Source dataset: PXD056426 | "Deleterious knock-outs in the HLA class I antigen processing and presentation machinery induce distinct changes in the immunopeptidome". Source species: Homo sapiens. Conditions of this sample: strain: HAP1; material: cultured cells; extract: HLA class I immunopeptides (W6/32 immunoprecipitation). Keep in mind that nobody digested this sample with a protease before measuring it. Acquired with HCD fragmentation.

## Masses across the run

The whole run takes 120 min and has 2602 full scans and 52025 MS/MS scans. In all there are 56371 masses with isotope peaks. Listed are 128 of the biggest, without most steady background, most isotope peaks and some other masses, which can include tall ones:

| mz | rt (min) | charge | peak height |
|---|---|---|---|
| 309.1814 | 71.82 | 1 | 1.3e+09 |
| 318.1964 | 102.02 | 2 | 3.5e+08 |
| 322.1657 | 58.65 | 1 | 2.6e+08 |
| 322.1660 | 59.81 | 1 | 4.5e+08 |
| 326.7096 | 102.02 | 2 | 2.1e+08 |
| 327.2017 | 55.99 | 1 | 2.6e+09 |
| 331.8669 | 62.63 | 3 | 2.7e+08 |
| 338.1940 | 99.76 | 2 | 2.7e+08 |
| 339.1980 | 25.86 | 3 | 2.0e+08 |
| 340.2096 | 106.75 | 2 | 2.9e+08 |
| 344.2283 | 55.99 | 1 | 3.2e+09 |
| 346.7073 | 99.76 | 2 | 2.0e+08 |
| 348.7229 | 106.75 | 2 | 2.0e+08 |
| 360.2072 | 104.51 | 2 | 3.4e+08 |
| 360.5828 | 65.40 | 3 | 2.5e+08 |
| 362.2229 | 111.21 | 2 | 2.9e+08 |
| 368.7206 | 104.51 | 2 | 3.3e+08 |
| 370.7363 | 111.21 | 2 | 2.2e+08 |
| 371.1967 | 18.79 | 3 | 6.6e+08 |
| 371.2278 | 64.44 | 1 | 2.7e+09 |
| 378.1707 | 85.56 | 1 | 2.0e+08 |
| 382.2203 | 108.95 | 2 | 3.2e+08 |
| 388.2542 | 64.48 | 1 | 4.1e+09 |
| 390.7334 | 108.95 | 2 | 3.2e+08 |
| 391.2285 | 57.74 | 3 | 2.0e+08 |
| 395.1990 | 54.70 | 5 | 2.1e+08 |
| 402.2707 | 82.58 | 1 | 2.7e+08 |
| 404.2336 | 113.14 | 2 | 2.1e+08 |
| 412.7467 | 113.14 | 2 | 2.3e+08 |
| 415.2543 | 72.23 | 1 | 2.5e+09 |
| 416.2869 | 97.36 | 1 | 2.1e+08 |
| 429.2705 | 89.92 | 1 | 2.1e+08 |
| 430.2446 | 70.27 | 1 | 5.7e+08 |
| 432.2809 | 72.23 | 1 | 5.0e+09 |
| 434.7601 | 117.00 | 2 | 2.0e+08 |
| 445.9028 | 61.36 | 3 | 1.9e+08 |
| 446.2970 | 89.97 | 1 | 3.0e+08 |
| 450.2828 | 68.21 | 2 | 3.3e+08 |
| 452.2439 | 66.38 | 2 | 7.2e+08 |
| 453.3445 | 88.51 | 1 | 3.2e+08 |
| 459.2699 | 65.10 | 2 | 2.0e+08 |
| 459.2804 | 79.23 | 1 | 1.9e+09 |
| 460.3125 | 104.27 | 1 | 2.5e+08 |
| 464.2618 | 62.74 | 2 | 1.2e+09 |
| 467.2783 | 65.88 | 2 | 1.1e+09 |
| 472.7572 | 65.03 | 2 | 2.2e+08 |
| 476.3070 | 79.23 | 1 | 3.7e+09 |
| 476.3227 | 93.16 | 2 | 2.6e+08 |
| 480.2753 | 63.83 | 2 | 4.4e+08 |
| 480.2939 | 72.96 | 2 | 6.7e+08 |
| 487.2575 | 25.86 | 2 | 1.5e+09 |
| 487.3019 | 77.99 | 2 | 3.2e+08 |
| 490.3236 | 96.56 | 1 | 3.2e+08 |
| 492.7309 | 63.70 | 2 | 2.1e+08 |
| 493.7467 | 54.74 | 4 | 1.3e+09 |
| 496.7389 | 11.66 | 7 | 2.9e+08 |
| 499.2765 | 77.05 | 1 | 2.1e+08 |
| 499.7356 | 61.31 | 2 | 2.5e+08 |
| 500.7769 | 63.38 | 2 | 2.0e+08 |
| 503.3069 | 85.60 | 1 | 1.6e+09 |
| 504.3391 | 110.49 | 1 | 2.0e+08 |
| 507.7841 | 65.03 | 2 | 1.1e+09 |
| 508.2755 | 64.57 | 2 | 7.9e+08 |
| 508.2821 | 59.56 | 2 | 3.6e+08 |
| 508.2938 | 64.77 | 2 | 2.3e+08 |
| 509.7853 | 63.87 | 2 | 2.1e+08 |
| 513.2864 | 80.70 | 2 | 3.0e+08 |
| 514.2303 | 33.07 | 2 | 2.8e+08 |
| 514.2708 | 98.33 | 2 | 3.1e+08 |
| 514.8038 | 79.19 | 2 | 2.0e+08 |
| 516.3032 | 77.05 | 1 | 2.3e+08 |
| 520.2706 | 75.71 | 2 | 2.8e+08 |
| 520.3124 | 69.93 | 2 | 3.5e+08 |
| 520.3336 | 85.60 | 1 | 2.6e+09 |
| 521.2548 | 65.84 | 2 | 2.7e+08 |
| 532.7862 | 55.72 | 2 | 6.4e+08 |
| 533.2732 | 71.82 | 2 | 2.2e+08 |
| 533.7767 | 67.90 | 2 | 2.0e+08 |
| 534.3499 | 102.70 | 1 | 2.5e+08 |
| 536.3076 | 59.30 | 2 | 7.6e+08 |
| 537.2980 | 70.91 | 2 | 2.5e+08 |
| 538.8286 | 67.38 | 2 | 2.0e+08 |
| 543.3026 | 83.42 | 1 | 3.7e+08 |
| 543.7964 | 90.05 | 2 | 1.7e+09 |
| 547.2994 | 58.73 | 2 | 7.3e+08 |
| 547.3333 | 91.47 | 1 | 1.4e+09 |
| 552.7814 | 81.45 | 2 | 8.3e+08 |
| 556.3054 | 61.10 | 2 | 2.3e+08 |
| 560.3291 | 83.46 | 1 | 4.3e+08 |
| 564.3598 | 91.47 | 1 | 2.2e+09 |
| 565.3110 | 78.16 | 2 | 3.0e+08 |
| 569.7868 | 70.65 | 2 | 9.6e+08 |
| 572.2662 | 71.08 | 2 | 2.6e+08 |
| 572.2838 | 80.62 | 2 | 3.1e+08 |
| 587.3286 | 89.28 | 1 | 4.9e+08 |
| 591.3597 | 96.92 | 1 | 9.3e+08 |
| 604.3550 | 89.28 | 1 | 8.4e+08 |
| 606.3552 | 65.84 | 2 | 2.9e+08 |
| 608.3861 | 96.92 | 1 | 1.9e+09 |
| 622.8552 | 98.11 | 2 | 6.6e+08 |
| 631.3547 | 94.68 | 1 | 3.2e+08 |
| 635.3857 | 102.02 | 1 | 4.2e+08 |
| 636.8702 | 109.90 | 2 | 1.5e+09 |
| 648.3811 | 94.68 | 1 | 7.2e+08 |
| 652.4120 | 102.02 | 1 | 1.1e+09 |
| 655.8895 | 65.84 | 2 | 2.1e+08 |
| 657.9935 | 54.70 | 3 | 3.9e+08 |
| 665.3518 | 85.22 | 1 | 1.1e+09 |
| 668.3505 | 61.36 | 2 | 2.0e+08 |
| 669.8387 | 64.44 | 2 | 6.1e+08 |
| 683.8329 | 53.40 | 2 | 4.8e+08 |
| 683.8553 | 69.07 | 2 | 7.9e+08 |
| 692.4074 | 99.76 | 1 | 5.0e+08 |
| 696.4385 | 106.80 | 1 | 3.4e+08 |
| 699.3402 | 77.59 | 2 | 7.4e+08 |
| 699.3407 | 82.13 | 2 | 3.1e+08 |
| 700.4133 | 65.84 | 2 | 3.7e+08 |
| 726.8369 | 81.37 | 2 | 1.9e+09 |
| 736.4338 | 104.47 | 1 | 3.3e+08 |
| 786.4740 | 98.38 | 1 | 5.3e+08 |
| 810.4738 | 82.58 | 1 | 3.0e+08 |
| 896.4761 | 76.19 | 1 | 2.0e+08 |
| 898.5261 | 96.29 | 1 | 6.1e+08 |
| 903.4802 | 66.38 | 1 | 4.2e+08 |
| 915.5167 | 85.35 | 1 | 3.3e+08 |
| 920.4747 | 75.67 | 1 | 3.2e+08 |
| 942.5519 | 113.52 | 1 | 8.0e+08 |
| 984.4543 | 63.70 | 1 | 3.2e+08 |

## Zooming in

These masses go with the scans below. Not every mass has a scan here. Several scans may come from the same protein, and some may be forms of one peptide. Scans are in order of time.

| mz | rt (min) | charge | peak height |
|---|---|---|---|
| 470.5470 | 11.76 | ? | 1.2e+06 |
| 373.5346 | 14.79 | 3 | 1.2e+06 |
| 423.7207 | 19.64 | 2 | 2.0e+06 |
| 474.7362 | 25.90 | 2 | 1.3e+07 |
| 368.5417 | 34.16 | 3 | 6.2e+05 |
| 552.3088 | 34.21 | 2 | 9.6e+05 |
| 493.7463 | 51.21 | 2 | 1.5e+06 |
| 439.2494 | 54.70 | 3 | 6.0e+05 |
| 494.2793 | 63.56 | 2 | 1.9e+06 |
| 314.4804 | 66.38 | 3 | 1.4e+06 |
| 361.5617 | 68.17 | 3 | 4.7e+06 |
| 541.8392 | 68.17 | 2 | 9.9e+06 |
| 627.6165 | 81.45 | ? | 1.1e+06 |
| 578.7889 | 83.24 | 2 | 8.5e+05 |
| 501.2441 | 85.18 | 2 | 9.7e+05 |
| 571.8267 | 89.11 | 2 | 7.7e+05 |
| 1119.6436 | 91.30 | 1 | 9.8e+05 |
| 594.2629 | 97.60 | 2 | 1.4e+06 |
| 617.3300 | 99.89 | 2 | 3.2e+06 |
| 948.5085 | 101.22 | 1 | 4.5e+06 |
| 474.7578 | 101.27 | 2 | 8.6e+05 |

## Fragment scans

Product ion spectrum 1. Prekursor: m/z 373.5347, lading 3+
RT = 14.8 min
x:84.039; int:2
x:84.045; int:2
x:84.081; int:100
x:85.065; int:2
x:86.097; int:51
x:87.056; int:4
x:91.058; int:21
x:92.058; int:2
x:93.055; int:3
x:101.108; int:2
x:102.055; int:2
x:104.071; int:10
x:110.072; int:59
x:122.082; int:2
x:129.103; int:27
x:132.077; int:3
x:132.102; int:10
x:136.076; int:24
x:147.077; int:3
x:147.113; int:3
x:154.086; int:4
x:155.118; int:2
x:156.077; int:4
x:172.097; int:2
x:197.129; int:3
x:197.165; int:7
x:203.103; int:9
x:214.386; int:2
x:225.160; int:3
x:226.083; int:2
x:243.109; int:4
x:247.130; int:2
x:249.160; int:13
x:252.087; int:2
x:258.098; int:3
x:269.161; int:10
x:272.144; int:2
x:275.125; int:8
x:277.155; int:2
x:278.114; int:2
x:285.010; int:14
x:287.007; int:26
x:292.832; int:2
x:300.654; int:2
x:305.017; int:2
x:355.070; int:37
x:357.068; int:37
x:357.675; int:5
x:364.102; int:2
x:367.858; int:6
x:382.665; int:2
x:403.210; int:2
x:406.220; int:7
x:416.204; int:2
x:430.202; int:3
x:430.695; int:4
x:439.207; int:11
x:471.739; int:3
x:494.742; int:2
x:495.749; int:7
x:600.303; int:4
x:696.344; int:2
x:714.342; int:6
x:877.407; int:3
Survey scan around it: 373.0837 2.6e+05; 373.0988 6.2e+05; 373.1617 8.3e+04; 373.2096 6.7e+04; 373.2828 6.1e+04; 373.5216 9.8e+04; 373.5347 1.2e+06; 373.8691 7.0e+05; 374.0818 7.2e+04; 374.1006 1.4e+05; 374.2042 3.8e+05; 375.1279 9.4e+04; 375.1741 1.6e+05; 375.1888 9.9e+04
Peak labels: 132.102 is y1 | 269.161 is y2 | 406.220 is y3 | 272.144 is y4 2+ | 600.303 is y5 | 300.654 is y5 2+ | 714.342 is y6 | 357.675 is y6 2+ | 877.407 is y7 | 439.207 is y7 2+ | 495.749 is y8 2+ | 430.695 is y7-NH3 2+ | 225.160 is b2-NH3 | 696.344 is b6-NH3 | 101.108 is a1 | 367.858 is p-NH3 3+ | 84.081 is imm(K-NH3) | 86.097 is imm(L/I) | 87.056 is imm(N) | 110.072 is imm(H) | 136.076 is imm(Y)
Peptide: KLYNGHHHL
Reliability: 99%
Also possible: none close
From: Gap junction alpha-3 protein (GJA3, Q9Y6H8)

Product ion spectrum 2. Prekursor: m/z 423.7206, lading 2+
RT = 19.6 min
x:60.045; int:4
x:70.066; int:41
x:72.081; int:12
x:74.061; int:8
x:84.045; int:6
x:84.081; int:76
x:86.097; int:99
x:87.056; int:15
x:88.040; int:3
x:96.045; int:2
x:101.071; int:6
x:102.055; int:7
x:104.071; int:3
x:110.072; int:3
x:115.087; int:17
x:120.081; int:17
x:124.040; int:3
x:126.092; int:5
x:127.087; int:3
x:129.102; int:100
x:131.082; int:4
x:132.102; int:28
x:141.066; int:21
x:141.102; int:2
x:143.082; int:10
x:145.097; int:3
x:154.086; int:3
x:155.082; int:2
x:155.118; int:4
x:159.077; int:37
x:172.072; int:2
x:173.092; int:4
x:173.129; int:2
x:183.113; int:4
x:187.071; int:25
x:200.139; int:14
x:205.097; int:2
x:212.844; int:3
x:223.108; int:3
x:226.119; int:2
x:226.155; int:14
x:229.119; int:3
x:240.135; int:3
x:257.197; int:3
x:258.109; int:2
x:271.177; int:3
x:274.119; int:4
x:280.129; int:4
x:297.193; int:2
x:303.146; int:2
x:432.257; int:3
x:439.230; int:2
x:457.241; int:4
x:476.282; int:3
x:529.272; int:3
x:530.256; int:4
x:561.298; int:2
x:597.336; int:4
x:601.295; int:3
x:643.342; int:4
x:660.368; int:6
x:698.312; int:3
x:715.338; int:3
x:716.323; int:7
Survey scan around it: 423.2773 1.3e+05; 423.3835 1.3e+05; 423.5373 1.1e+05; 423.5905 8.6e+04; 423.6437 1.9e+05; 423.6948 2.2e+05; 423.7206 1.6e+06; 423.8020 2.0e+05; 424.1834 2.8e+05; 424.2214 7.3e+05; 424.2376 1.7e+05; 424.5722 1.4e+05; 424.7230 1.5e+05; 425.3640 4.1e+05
Peak labels: 132.102 is y1 | 660.368 is y7 | 187.071 is b2 | 258.109 is b3 | 457.241 is b5 | 601.295 is b7 | 715.338 is b8 | 229.119 is y2-NH3 | 643.342 is y7-NH3 | 439.230 is b5-H2O | 698.312 is b8-NH3 | 159.077 is a2 | 271.177 is int AKA | 60.045 is imm(S) | 84.045 is imm(E-H2O) | 84.081 is imm(K-NH3) | 86.097 is imm(L/I) | 87.056 is imm(N) | 102.055 is imm(E)
Peptide: GEAKASGNL
Reliability: 99%
Also possible: none close
From: G-protein-signaling modulator 1 (GPSM1, Q86YR5) (or a close relative)

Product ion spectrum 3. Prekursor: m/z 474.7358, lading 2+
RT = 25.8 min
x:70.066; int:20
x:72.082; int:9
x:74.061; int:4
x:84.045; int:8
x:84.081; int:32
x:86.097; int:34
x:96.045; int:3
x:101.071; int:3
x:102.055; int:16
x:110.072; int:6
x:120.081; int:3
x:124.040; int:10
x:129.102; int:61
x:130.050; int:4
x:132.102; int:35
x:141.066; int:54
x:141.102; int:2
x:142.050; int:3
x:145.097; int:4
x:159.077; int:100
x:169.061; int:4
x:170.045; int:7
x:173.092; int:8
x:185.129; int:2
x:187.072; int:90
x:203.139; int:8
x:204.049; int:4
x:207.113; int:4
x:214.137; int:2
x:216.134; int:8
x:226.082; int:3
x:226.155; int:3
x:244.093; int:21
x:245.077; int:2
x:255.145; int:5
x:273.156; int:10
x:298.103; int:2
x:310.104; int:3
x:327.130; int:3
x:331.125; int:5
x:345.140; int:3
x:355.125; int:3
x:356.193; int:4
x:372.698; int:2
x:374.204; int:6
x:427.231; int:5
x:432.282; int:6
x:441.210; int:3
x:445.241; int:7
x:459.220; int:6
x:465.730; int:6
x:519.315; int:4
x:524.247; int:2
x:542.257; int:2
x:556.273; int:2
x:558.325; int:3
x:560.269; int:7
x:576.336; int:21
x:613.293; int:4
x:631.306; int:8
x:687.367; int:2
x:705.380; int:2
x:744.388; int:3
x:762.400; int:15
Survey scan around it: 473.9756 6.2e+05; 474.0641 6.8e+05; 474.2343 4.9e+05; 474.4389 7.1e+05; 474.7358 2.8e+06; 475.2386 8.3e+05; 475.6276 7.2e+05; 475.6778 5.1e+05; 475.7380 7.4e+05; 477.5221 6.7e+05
Peak labels: 132.102 is y1 | 203.139 is y2 | 432.282 is y4 | 519.315 is y5 | 576.336 is y6 | 705.380 is y7 | 762.400 is y8 | 187.072 is b2 | 244.093 is b3 | 185.129 is y2-H2O | 558.325 is y6-H2O | 687.367 is y7-H2O | 744.388 is y8-H2O | 372.698 is y8-H2O 2+ | 169.061 is b2-H2O | 226.082 is b3-H2O | 355.125 is b4-H2O | 159.077 is a2 | 465.730 is p-H2O 2+ | 145.097 is int TA-CO | 173.092 is int TA | 216.134 is int SK | 255.145 is int GSK-H2O | 273.156 is int GSK | 331.125 is int GEGS | 374.204 is int GSKT | 74.061 is imm(T) | 84.045 is imm(E-H2O) | 84.081 is imm(K-NH3) | 86.097 is imm(L/I) | 102.055 is imm(E)
Peptide: GEGEGSKTAL
Reliability: 99%
Also possible: none close
From: CD276 antigen (CD276, Q5ZPR3)

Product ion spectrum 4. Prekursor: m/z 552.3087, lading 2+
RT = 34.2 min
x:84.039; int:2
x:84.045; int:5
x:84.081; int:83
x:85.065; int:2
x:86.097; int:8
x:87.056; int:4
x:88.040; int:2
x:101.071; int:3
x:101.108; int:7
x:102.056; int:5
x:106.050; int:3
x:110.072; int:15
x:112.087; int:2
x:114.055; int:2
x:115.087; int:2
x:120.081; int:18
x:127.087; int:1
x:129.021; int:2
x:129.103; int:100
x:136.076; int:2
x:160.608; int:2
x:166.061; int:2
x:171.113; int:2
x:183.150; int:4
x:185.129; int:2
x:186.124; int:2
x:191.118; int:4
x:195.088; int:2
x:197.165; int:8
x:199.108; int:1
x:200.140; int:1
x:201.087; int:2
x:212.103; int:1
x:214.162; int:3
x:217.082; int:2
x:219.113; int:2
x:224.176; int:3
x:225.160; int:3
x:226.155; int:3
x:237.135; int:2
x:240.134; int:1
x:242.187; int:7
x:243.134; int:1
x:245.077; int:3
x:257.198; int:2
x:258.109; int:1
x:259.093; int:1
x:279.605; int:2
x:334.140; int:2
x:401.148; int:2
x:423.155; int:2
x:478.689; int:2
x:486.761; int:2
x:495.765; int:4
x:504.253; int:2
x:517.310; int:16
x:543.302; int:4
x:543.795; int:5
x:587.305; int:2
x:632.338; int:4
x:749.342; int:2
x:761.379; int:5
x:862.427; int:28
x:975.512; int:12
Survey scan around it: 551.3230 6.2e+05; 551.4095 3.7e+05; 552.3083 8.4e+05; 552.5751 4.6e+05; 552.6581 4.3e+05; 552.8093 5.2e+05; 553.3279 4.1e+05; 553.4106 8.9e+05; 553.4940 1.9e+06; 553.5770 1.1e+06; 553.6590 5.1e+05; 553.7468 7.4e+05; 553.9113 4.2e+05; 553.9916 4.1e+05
Peak labels: 517.310 is y4 | 632.338 is y5 | 761.379 is y6 | 862.427 is y7 | 975.512 is y8 | 242.187 is b2 | 587.305 is b5 | 486.761 is b8 2+ | 243.134 is y2-NH3 | 224.176 is b2-H2O | 225.160 is b2-NH3 | 101.108 is a1 | 543.302 is p-H2O 2+ | 543.795 is p-NH3 2+ | 84.045 is imm(E-H2O) | 84.081 is imm(K-NH3) | 86.097 is imm(L/I) | 88.040 is imm(D) | 101.071 is imm(Q) | 102.056 is imm(E) | 112.087 is imm(R-NH3)
Peptide: KLTEDTRQL
Reliability: 99%
Also possible: none close
From: U6 snRNA-associated Sm-like protein LSm7 (LSM7, Q9UK45)

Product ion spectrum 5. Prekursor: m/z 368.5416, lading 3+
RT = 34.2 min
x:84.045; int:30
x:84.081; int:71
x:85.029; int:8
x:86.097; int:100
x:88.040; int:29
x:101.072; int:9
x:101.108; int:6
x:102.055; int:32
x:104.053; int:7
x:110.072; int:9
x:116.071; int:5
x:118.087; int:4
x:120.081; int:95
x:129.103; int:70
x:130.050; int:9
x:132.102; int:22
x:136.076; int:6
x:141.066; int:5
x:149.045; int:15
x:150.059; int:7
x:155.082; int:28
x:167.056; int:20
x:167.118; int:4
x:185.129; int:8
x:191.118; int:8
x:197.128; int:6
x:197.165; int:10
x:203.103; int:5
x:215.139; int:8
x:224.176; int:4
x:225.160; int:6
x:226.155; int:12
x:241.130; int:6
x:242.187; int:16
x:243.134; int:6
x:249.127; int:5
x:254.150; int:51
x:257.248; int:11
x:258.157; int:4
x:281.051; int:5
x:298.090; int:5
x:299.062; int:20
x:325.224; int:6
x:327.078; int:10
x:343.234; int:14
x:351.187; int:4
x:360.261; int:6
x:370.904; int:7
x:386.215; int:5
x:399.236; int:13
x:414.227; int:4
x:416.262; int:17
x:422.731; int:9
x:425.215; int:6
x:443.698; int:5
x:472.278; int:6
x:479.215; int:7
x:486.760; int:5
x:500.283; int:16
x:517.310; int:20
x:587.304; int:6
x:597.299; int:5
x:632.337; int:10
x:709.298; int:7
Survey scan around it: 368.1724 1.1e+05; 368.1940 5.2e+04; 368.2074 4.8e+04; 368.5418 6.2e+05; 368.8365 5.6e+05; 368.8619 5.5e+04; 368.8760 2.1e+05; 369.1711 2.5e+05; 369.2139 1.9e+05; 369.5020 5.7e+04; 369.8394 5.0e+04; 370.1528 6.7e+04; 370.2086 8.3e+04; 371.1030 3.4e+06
Same neutral mass as scan 4, in a different charge state and at about the same time. Shared peaks include that scan's b2, b5, b8 2+, y4 and y5.
Peak labels: 132.102 is y1 | 416.262 is y3 | 517.310 is y4 | 632.337 is y5 | 242.187 is b2 | 343.234 is b3 | 472.278 is b4 | 587.304 is b5 | 422.731 is b7 2+ | 486.760 is b8 2+ | 243.134 is y2-NH3 | 399.236 is y3-NH3 | 500.283 is y4-NH3 | 224.176 is b2-H2O | 225.160 is b2-NH3 | 325.224 is b3-H2O | 101.108 is a1 | 386.215 is int TRQ | 84.045 is imm(E-H2O) | 84.081 is imm(K-NH3) | 86.097 is imm(L/I) | 88.040 is imm(D) | 101.072 is imm(Q) | 102.055 is imm(E)
Peptide: KLTEDTRQL
Reliability: 99%
Also possible: none close
From: U6 snRNA-associated Sm-like protein LSm7 (LSM7, Q9UK45)

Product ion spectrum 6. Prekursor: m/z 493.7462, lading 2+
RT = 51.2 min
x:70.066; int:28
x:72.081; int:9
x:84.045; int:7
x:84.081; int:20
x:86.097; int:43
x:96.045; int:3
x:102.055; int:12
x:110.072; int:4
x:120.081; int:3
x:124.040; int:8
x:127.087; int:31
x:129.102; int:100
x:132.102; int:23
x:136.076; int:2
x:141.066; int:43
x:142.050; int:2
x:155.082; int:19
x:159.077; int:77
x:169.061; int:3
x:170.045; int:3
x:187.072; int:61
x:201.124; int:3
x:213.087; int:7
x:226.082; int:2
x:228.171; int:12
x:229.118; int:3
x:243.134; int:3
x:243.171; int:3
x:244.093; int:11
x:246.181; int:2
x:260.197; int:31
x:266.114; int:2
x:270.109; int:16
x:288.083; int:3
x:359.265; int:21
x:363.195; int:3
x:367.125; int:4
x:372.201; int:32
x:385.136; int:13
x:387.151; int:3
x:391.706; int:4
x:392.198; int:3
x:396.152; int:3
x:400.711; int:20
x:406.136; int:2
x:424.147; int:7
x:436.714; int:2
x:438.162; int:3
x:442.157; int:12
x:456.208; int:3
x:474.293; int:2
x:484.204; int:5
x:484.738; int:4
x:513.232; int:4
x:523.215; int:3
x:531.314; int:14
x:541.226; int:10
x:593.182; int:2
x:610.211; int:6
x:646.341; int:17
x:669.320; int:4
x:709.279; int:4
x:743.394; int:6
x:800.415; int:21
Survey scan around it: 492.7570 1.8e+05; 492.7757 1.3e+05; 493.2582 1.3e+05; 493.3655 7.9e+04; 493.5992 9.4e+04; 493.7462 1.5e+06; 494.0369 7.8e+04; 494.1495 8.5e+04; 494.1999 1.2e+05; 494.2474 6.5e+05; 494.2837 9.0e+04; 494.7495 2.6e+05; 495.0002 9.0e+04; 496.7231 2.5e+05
Peak labels: 132.102 is y1 | 260.197 is y2 | 359.265 is y3 | 474.293 is y4 | 531.314 is y5 | 646.341 is y6 | 743.394 is y7 | 372.201 is y7 2+ | 800.415 is y8 | 400.711 is y8 2+ | 187.072 is b2 | 244.093 is b3 | 243.171 is y2-NH3 | 363.195 is y7-H2O 2+ | 391.706 is y8-H2O 2+ | 392.198 is y8-NH3 2+ | 169.061 is b2-H2O | 226.082 is b3-H2O | 438.162 is b5-H2O | 610.211 is b7-H2O | 709.279 is b8-H2O | 159.077 is a2 | 484.738 is p-H2O 2+ | 127.087 is int GP-CO | 155.082 is int GP | 213.087 is int PD | 228.171 is int VK | 270.109 is int GPD | 288.083 is int DGD | 385.136 is int PDGD | 387.151 is int DGDV | 484.204 is int PDGDV | 70.066 is imm(P) | 72.081 is imm(V) | 84.045 is imm(E-H2O) | 84.081 is imm(K-NH3) | 86.097 is imm(L/I) | 102.055 is imm(E)
Peptide: GEGPDGDVKL
Reliability: 99%
Also possible: none close
From: Neuroblast differentiation-associated protein AHNAK (AHNAK, Q09666)

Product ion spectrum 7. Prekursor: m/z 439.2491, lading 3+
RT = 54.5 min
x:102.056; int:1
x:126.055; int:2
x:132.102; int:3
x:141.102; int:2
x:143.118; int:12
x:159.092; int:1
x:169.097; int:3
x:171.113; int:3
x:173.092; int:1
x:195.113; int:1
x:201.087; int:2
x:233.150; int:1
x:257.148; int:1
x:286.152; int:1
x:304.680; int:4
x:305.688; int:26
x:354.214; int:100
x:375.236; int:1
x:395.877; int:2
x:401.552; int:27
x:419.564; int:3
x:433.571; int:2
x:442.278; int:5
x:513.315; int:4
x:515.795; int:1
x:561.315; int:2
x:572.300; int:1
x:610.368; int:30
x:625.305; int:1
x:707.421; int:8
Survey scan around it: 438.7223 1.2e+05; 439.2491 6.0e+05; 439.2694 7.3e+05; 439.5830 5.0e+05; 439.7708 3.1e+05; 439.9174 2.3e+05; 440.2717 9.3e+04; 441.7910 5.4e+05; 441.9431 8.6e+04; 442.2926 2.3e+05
Peak labels: 132.102 is y1 | 375.236 is y3 | 561.315 is y4 | 515.795 is y8 2+ | 286.152 is b2 | 257.148 is b4 2+ | 625.305 is b5-NH3 | 433.571 is p-NH3 3+ | 102.056 is imm(E) | 159.092 is imm(W)
Peptide: REARELWSRL
Reliability: 90%
Also possible: none close
From: Fructosamine-3-kinase (FN3K, Q9H479)

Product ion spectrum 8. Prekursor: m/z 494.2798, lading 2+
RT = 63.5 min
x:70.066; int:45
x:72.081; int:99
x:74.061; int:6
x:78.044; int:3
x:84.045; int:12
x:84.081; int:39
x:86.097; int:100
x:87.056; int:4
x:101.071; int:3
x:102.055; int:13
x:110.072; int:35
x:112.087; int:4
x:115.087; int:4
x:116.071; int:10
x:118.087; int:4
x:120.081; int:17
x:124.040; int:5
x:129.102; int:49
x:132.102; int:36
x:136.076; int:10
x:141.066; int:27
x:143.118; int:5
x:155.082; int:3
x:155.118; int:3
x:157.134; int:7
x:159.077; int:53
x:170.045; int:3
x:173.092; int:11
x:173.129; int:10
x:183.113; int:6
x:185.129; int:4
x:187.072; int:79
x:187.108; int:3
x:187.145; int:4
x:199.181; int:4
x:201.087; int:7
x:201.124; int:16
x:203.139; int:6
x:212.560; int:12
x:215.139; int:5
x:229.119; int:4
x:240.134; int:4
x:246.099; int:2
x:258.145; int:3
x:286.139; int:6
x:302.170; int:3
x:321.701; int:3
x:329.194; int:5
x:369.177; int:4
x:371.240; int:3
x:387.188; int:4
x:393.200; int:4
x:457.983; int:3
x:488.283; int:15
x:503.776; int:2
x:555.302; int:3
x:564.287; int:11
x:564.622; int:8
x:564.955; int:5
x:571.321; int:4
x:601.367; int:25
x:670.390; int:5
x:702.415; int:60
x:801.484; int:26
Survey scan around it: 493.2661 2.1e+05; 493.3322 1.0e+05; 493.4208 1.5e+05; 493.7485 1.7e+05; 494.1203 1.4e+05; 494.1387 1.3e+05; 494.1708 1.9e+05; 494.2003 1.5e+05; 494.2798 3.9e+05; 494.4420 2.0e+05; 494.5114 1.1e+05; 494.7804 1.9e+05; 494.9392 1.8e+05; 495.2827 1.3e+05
Peak labels: 132.102 is y1 | 203.139 is y2 | 488.283 is y4 | 601.367 is y5 | 702.415 is y6 | 801.484 is y7 | 187.072 is b2 | 286.139 is b3 | 387.188 is b4 | 185.129 is y2-H2O | 369.177 is b4-H2O | 159.077 is a2 | 258.145 is a3 | 173.092 is int EA-CO | 173.129 is int VT-CO | 183.113 is int VT-H2O | 187.145 is int TI-CO | 201.087 is int EA | 201.124 is int VT | 215.139 is int TI | 229.119 is int EV | 371.240 is int TIR | 72.081 is imm(V) | 74.061 is imm(T) | 84.045 is imm(E-H2O) | 86.097 is imm(L/I) | 102.055 is imm(E) | 112.087 is imm(R-NH3)
Peptide: GEVTIREAL
Reliability: 99%
Also possible: none close
From: Cytoplasmic dynein 2 heavy chain 1 (DYNC2H1, Q8NCM8)

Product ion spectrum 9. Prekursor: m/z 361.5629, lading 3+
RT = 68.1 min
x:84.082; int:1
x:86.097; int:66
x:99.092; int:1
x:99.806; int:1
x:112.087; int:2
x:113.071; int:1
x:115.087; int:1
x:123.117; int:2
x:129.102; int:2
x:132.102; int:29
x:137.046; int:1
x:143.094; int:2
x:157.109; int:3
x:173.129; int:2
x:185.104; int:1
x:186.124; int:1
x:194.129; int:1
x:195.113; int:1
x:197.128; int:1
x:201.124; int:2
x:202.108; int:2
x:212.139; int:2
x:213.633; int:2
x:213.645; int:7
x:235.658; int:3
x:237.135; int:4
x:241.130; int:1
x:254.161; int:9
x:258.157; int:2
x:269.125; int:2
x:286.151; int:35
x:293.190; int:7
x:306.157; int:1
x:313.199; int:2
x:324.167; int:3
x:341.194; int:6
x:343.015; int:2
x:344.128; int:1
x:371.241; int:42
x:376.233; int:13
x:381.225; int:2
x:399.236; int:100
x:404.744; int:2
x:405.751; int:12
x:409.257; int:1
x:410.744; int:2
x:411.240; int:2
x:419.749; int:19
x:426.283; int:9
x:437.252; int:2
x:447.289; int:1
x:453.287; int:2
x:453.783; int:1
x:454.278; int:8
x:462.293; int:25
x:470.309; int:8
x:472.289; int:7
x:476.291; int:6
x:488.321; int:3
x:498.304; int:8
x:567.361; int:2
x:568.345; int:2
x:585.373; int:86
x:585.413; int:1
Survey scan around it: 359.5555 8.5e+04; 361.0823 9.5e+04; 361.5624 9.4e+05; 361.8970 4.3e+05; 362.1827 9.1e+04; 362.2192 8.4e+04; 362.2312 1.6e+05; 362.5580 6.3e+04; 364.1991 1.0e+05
Peak labels: 132.102 is y1 | 488.321 is y4 | 585.373 is y5 | 293.190 is y5 2+ | 286.151 is b2 | 399.236 is b3 | 498.304 is b4 | 376.233 is b6 2+ | 419.749 is b7 2+ | 476.291 is b8 2+ | 470.309 is y4-H2O | 235.658 is y4-H2O 2+ | 567.361 is y5-H2O | 568.345 is y5-NH3 | 269.125 is b2-NH3 | 381.225 is b3-H2O | 410.744 is b7-H2O 2+ | 258.157 is a2 | 371.241 is a3 | 173.129 is int SI-CO | 197.128 is int VP | 201.124 is int SI | 254.161 is int PR | 341.194 is int PRS | 454.278 is int PRSI | 86.097 is imm(L/I) | 112.087 is imm(R-NH3)
Peptide: RELVPRSIL
Reliability: 99%
Also possible: none close
From: LIM domain-binding protein 2 (LDB2, O43679)

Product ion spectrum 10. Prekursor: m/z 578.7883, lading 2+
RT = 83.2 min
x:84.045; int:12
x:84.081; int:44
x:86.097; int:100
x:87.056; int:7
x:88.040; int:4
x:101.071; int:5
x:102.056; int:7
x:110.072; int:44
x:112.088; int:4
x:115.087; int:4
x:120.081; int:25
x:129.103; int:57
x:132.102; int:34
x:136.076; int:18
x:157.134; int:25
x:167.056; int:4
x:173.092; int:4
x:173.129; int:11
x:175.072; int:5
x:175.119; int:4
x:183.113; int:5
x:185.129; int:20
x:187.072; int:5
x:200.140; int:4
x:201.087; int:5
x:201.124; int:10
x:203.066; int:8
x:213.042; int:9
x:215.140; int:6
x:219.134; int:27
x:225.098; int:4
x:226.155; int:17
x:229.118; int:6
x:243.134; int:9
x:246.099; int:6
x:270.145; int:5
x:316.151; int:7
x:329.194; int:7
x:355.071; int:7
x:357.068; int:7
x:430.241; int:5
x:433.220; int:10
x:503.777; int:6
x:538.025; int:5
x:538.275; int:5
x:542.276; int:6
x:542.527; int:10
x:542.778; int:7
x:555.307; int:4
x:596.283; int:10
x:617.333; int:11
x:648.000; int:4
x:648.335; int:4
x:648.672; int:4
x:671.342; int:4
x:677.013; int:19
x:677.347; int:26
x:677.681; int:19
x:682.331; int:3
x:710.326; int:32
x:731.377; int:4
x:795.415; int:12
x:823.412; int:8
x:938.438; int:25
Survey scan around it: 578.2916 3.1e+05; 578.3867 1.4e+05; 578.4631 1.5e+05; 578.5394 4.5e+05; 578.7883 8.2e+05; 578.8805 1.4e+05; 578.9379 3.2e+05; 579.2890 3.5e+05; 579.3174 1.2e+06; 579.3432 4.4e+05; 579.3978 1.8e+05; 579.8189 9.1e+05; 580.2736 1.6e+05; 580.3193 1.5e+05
Peak labels: 132.102 is y1 | 219.134 is y2 | 433.220 is b3 | 596.283 is b4 | 710.326 is b5 | 823.412 is b6 | 938.438 is b7 | 201.124 is y2-H2O | 316.151 is y3-H2O | 682.331 is a5 | 795.415 is a6 | 84.045 is imm(E-H2O) | 86.097 is imm(L/I) | 87.056 is imm(N) | 88.040 is imm(D) | 102.056 is imm(E) | 112.088 is imm(R-NH3) | 120.081 is imm(F) | 136.076 is imm(Y)
Peptide: REFYNLDSL
Reliability: 99%
Also possible: none close
From: Cytoplasmic dynein 2 heavy chain 1 (DYNC2H1, Q8NCM8)

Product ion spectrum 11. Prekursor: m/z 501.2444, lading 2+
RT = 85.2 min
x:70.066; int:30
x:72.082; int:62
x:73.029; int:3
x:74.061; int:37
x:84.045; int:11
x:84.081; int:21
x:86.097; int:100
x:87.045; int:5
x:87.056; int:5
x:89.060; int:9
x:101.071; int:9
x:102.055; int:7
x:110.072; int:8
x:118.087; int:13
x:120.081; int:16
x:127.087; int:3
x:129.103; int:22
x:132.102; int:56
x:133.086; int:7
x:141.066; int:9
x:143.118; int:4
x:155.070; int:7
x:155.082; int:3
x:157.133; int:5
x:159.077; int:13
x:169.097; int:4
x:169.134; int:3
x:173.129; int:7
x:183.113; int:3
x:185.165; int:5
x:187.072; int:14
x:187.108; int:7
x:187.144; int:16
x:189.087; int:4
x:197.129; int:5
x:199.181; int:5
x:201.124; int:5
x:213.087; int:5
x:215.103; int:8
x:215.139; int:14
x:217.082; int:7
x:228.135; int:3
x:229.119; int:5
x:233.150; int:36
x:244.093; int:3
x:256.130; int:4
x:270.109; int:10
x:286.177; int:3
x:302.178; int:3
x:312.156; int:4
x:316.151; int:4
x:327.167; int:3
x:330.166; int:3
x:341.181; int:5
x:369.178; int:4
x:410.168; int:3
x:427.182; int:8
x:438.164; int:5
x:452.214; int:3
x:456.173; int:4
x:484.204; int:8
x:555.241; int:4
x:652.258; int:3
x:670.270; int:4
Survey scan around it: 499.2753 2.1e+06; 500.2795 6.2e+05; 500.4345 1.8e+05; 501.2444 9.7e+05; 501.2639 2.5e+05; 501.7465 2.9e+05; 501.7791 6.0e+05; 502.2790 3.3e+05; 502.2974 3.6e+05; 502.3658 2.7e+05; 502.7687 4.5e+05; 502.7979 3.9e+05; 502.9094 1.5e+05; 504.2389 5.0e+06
Peak labels: 132.102 is y1 | 233.150 is y2 | 187.072 is b2 | 244.093 is b3 | 456.173 is b5 | 555.241 is b6 | 670.270 is b7 | 215.139 is y2-H2O | 438.164 is b5-H2O | 652.258 is b7-H2O | 159.077 is a2 | 127.087 is int GP-CO | 155.082 is int GP | 173.129 is int VT-CO | 183.113 is int VT-H2O | 187.108 is int DV-CO | 201.124 is int VT | 213.087 is int PD | 215.103 is int DV | 270.109 is int GPD | 312.156 is int PDV | 316.151 is int DVT | 369.178 is int GPDV | 427.182 is int PDVD | 70.066 is imm(P) | 72.082 is imm(V) | 74.061 is imm(T) | 84.045 is imm(E-H2O) | 86.097 is imm(L/I) | 102.055 is imm(E)
Peptide: GEGPDVDVTL
Reliability: 99%
Also possible: none close
From: Neuroblast differentiation-associated protein AHNAK (AHNAK, Q09666)

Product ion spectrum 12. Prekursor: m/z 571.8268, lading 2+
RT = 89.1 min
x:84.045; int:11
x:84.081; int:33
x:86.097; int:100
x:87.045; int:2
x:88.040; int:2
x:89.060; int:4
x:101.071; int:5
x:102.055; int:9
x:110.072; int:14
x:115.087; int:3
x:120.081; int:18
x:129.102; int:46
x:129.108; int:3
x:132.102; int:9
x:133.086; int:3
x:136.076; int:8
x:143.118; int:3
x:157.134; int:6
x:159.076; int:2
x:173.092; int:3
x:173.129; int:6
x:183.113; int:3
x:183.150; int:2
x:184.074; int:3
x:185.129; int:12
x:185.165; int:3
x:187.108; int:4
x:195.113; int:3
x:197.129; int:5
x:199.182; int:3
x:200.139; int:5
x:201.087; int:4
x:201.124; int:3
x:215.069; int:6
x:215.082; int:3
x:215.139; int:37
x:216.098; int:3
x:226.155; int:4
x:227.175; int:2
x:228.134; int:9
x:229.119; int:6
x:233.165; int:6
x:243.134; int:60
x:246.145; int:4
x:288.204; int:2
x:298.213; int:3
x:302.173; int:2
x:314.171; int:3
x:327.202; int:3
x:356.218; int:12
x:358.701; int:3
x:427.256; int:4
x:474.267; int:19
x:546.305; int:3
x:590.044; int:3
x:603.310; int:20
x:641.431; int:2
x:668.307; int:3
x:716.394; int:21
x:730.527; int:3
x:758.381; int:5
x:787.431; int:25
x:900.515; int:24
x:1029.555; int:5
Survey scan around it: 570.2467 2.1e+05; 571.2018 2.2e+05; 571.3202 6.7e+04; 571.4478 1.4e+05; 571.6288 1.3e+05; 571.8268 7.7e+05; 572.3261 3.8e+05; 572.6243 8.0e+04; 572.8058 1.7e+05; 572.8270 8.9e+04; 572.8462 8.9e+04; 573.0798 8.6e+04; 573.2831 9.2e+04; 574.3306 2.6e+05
Peak labels: 132.102 is y1 | 288.204 is y2 | 474.267 is y4 | 603.310 is y5 | 716.394 is y6 | 358.701 is y6 2+ | 787.431 is y7 | 900.515 is y8 | 1029.555 is y9 | 243.134 is b2 | 356.218 is b3 | 427.256 is b4 | 215.139 is a2 | 157.134 is int LA-CO | 185.129 is int LA | 298.213 is int LAL | 314.171 is int ELA | 84.045 is imm(E-H2O) | 86.097 is imm(L/I) | 102.055 is imm(E)
Peptide: LELALEGERL
Reliability: 99%
Also possible: none close
From: G-protein-signaling modulator 1 (GPSM1, Q86YR5) (or a close relative)

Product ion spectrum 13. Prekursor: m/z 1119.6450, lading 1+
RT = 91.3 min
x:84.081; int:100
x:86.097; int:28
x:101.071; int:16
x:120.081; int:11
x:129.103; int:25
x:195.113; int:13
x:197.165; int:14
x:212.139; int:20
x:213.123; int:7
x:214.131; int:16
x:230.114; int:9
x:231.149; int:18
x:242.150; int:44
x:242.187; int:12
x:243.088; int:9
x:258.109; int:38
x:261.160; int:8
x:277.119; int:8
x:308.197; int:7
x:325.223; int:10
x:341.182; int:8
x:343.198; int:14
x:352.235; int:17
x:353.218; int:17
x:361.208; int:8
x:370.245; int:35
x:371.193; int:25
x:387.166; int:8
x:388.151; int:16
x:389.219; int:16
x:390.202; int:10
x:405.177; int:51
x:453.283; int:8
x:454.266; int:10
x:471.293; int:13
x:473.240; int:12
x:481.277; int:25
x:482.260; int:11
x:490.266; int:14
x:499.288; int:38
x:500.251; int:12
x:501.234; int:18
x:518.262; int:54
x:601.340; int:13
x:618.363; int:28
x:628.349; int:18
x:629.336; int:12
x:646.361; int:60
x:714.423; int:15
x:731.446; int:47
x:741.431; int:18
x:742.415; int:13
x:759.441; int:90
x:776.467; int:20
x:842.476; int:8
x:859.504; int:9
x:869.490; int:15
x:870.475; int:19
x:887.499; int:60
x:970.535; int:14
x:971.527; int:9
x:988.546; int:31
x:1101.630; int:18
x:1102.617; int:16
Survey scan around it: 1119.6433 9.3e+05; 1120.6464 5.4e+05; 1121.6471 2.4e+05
Peak labels: 361.208 is y3 | 242.187 is b2 | 370.245 is b3 | 499.288 is b4 | 646.361 is b5 | 759.441 is b6 | 887.499 is b7 | 988.546 is b8 | 343.198 is y3-H2O | 481.277 is b4-H2O | 482.260 is b4-NH3 | 628.349 is b5-H2O | 629.336 is b5-NH3 | 741.431 is b6-H2O | 742.415 is b6-NH3 | 869.490 is b7-H2O | 870.475 is b7-NH3 | 970.535 is b8-H2O | 971.527 is b8-NH3 | 471.293 is a4 | 618.363 is a5 | 731.446 is a6 | 859.504 is a7 | 1101.630 is p-H2O | 1102.617 is p-NH3 | 230.114 is int QT | 242.150 is int LQ | 258.109 is int QE | 261.160 is int FL | 277.119 is int EF | 371.193 is int LQE | 387.166 is int QEF-H2O | 389.219 is int FLQ | 390.202 is int EFL | 405.177 is int QEF | 490.266 is int FLQT | 518.262 is int LQEF | 84.081 is imm(K-NH3) | 86.097 is imm(L/I) | 101.071 is imm(Q) | 120.081 is imm(F)
Peptide: KLQEFLQTL
Reliability: 99%
Also possible: none close
From: Fanconi anemia group I protein (FANCI, Q9NVI1)

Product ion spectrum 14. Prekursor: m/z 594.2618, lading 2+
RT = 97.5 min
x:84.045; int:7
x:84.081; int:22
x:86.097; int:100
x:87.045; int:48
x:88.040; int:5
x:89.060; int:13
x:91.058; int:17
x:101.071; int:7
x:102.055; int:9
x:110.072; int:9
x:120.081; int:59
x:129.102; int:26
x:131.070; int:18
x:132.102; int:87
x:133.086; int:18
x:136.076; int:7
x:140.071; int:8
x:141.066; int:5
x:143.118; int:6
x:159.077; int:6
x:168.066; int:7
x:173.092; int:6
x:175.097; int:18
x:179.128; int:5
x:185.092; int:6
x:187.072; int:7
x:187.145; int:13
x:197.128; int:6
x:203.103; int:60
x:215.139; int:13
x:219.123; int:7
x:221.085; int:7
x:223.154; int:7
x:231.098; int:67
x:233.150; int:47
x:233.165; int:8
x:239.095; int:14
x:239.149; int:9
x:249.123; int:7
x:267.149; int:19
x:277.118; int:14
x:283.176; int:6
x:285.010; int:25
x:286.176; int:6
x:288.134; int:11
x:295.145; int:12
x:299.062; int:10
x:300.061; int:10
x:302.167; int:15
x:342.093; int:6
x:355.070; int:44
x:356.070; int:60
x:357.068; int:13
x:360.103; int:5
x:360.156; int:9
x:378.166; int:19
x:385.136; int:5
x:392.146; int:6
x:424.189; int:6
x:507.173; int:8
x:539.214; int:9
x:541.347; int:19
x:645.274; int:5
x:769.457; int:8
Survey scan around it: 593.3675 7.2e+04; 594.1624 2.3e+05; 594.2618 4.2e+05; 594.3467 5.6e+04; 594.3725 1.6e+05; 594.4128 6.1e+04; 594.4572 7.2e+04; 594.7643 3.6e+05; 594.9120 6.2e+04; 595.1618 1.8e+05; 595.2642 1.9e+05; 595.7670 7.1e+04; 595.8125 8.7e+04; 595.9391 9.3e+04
Peak labels: 132.102 is y1 | 233.150 is y2 | 231.098 is b2 | 378.166 is b3 | 215.139 is y2-H2O | 286.176 is y3-H2O | 645.274 is y6-H2O | 360.156 is b3-H2O | 203.103 is a2 | 159.077 is int DA-CO | 173.092 is int AT | 187.072 is int DA | 249.123 is int EF-CO | 267.149 is int FF-CO | 277.118 is int EF | 295.145 is int FF | 342.093 is int EDD-H2O | 360.103 is int EDD | 392.146 is int FED | 424.189 is int EFF | 507.173 is int FEDD | 539.214 is int FFED | 84.045 is imm(E-H2O) | 86.097 is imm(L/I) | 88.040 is imm(D) | 102.055 is imm(E) | 120.081 is imm(F)
Peptide: TEFFEDDATL
Reliability: 90%
Also possible: none close
From: LIM domain-binding protein 2 (LDB2, O43679)

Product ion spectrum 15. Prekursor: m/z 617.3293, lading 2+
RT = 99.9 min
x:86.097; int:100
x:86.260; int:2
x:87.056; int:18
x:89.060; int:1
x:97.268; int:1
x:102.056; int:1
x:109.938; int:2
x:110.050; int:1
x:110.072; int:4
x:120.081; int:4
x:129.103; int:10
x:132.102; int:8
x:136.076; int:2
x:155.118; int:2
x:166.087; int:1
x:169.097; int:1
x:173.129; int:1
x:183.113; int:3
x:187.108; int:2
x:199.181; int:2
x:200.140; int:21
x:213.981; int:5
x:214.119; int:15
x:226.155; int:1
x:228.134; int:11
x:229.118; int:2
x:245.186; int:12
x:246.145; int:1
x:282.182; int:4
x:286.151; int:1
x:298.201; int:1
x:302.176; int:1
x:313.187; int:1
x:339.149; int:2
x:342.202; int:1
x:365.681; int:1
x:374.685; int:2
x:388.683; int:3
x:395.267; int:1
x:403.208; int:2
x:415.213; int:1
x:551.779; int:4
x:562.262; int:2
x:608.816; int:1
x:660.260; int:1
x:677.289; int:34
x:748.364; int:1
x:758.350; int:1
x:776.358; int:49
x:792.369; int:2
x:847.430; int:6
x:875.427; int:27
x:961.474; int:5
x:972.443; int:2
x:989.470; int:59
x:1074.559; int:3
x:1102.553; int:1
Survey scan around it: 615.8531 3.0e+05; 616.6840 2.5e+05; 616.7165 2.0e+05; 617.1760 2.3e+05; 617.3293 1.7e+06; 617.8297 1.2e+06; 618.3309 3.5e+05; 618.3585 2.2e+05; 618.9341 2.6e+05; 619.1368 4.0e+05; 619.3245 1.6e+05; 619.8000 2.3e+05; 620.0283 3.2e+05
Peak labels: 132.102 is y1 | 245.186 is y2 | 286.151 is b2 | 562.262 is b4 | 677.289 is b5 | 339.149 is b5 2+ | 776.358 is b6 | 388.683 is b6 2+ | 875.427 is b7 | 989.470 is b8 | 1102.553 is b9 | 551.779 is b9 2+ | 342.202 is y3-NH3 | 415.213 is b3-H2O | 660.260 is b5-NH3 | 758.350 is b6-H2O | 972.443 is b8-NH3 | 748.364 is a6 | 847.430 is a7 | 961.474 is a8 | 1074.559 is a9 | 608.816 is p-NH3 2+ | 200.140 is int NI-CO | 214.119 is int VN | 228.134 is int NI | 313.187 is int VVN | 86.097 is imm(L/I) | 87.056 is imm(N) | 102.056 is imm(E) | 120.081 is imm(F)
Peptide: REFEDVVNIL
Reliability: 99%
Also possible: none close
From: Protein TASOR (TASOR, Q9UK61)

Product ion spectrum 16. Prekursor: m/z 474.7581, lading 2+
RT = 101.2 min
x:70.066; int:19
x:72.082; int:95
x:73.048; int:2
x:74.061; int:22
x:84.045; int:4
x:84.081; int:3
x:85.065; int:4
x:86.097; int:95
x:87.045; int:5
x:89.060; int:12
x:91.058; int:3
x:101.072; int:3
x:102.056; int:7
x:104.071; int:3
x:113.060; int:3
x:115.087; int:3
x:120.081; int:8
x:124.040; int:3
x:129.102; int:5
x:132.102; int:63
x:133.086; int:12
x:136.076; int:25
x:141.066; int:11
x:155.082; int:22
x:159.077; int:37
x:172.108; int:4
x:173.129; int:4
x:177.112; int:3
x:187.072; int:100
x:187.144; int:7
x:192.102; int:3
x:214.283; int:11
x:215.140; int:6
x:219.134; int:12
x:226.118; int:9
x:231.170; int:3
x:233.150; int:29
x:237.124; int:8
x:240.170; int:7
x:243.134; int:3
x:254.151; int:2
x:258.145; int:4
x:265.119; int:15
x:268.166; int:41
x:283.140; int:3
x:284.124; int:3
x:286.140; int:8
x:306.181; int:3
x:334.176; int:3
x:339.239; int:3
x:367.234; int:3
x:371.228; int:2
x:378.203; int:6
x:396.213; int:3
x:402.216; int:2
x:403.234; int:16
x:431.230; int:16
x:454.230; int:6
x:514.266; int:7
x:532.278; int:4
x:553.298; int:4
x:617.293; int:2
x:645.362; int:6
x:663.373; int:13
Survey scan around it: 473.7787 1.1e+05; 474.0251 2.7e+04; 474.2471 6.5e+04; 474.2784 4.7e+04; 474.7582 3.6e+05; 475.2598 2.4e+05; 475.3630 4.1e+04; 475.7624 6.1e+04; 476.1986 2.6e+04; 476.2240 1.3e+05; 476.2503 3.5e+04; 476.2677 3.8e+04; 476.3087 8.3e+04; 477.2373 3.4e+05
Peak labels: 132.102 is y1 | 233.150 is y2 | 396.213 is y3 | 663.373 is y6 | 187.072 is b2 | 286.140 is b3 | 553.298 is b6 | 215.140 is y2-H2O | 378.203 is y3-H2O | 645.362 is y6-H2O | 159.077 is a2 | 258.145 is a3 | 155.082 is int PG | 237.124 is int YT-CO | 254.151 is int VPG | 265.119 is int YT | 268.166 is int PGL | 334.176 is int GLY | 367.234 is int VPGL | 431.230 is int PGLY | 532.278 is int PGLYT | 70.066 is imm(P) | 72.082 is imm(V) | 74.061 is imm(T) | 84.045 is imm(E-H2O) | 86.097 is imm(L/I) | 102.056 is imm(E) | 136.076 is imm(Y)
Peptide: GEVPGLYTL
Reliability: 90%
Also possible: none close
From: Cytoplasmic dynein 2 heavy chain 1 (DYNC2H1, Q8NCM8)

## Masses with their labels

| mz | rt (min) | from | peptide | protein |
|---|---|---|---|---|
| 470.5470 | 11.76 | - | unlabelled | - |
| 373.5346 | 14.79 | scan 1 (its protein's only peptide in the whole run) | KLYNGHHHL | GJA3 (rests on one peptide) |
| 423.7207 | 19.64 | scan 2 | GEAKASGNL | GPSM1 (or a close relative) |
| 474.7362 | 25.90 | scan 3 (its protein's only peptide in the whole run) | GEGEGSKTAL | CD276 (rests on one peptide) |
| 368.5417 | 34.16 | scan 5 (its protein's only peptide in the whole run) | KLTEDTRQL | LSM7 (rests on one peptide) |
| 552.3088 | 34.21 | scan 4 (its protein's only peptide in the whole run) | KLTEDTRQL | LSM7 (rests on one peptide) |
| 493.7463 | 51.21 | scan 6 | GEGPDGDVKL | AHNAK |
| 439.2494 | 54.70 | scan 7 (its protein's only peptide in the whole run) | REARELWSRL | FN3K (rests on one peptide) |
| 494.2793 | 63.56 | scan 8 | GEVTIREAL | DYNC2H1 |
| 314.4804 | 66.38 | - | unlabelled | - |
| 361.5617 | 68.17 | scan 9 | RELVPRSIL | LDB2 |
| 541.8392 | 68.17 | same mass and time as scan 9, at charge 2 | RELVPRSIL | LDB2 |
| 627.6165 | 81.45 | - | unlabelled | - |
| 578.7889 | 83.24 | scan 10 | REFYNLDSL | DYNC2H1 |
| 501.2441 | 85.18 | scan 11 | GEGPDVDVTL | AHNAK |
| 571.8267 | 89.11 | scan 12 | LELALEGERL | GPSM1 (or a close relative) |
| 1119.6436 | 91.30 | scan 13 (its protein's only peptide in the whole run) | KLQEFLQTL | FANCI (rests on one peptide) |
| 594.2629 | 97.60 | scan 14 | TEFFEDDATL | LDB2 |
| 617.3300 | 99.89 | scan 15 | REFEDVVNIL | TASOR |
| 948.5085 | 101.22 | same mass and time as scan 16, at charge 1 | GEVPGLYTL | DYNC2H1 |
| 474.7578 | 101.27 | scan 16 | GEVPGLYTL | DYNC2H1 |

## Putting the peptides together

- Scans 2 and 12: 2 peptides of G-protein-signaling modulator 1 (GPSM1, Q86YR5). These scans cover residues 29-38 and 104-112 of its 675 residues. Each could also come from a close relative.
- Scans 6 and 11: 2 peptides of Neuroblast differentiation-associated protein AHNAK (AHNAK, Q09666). These scans cover residues 2653-2662 and 4331-4340 of its 5890 residues.
- Scans 8, 10 and 16: 3 peptides of Cytoplasmic dynein 2 heavy chain 1 (DYNC2H1, Q8NCM8). These scans cover residues 207-215, 1256-1264 and 2733-2741 of its 4307 residues.
- Scans 9 and 14: 2 peptides of LIM domain-binding protein 2 (LDB2, O43679). These scans cover residues 56-65 and 166-174 of its 373 residues.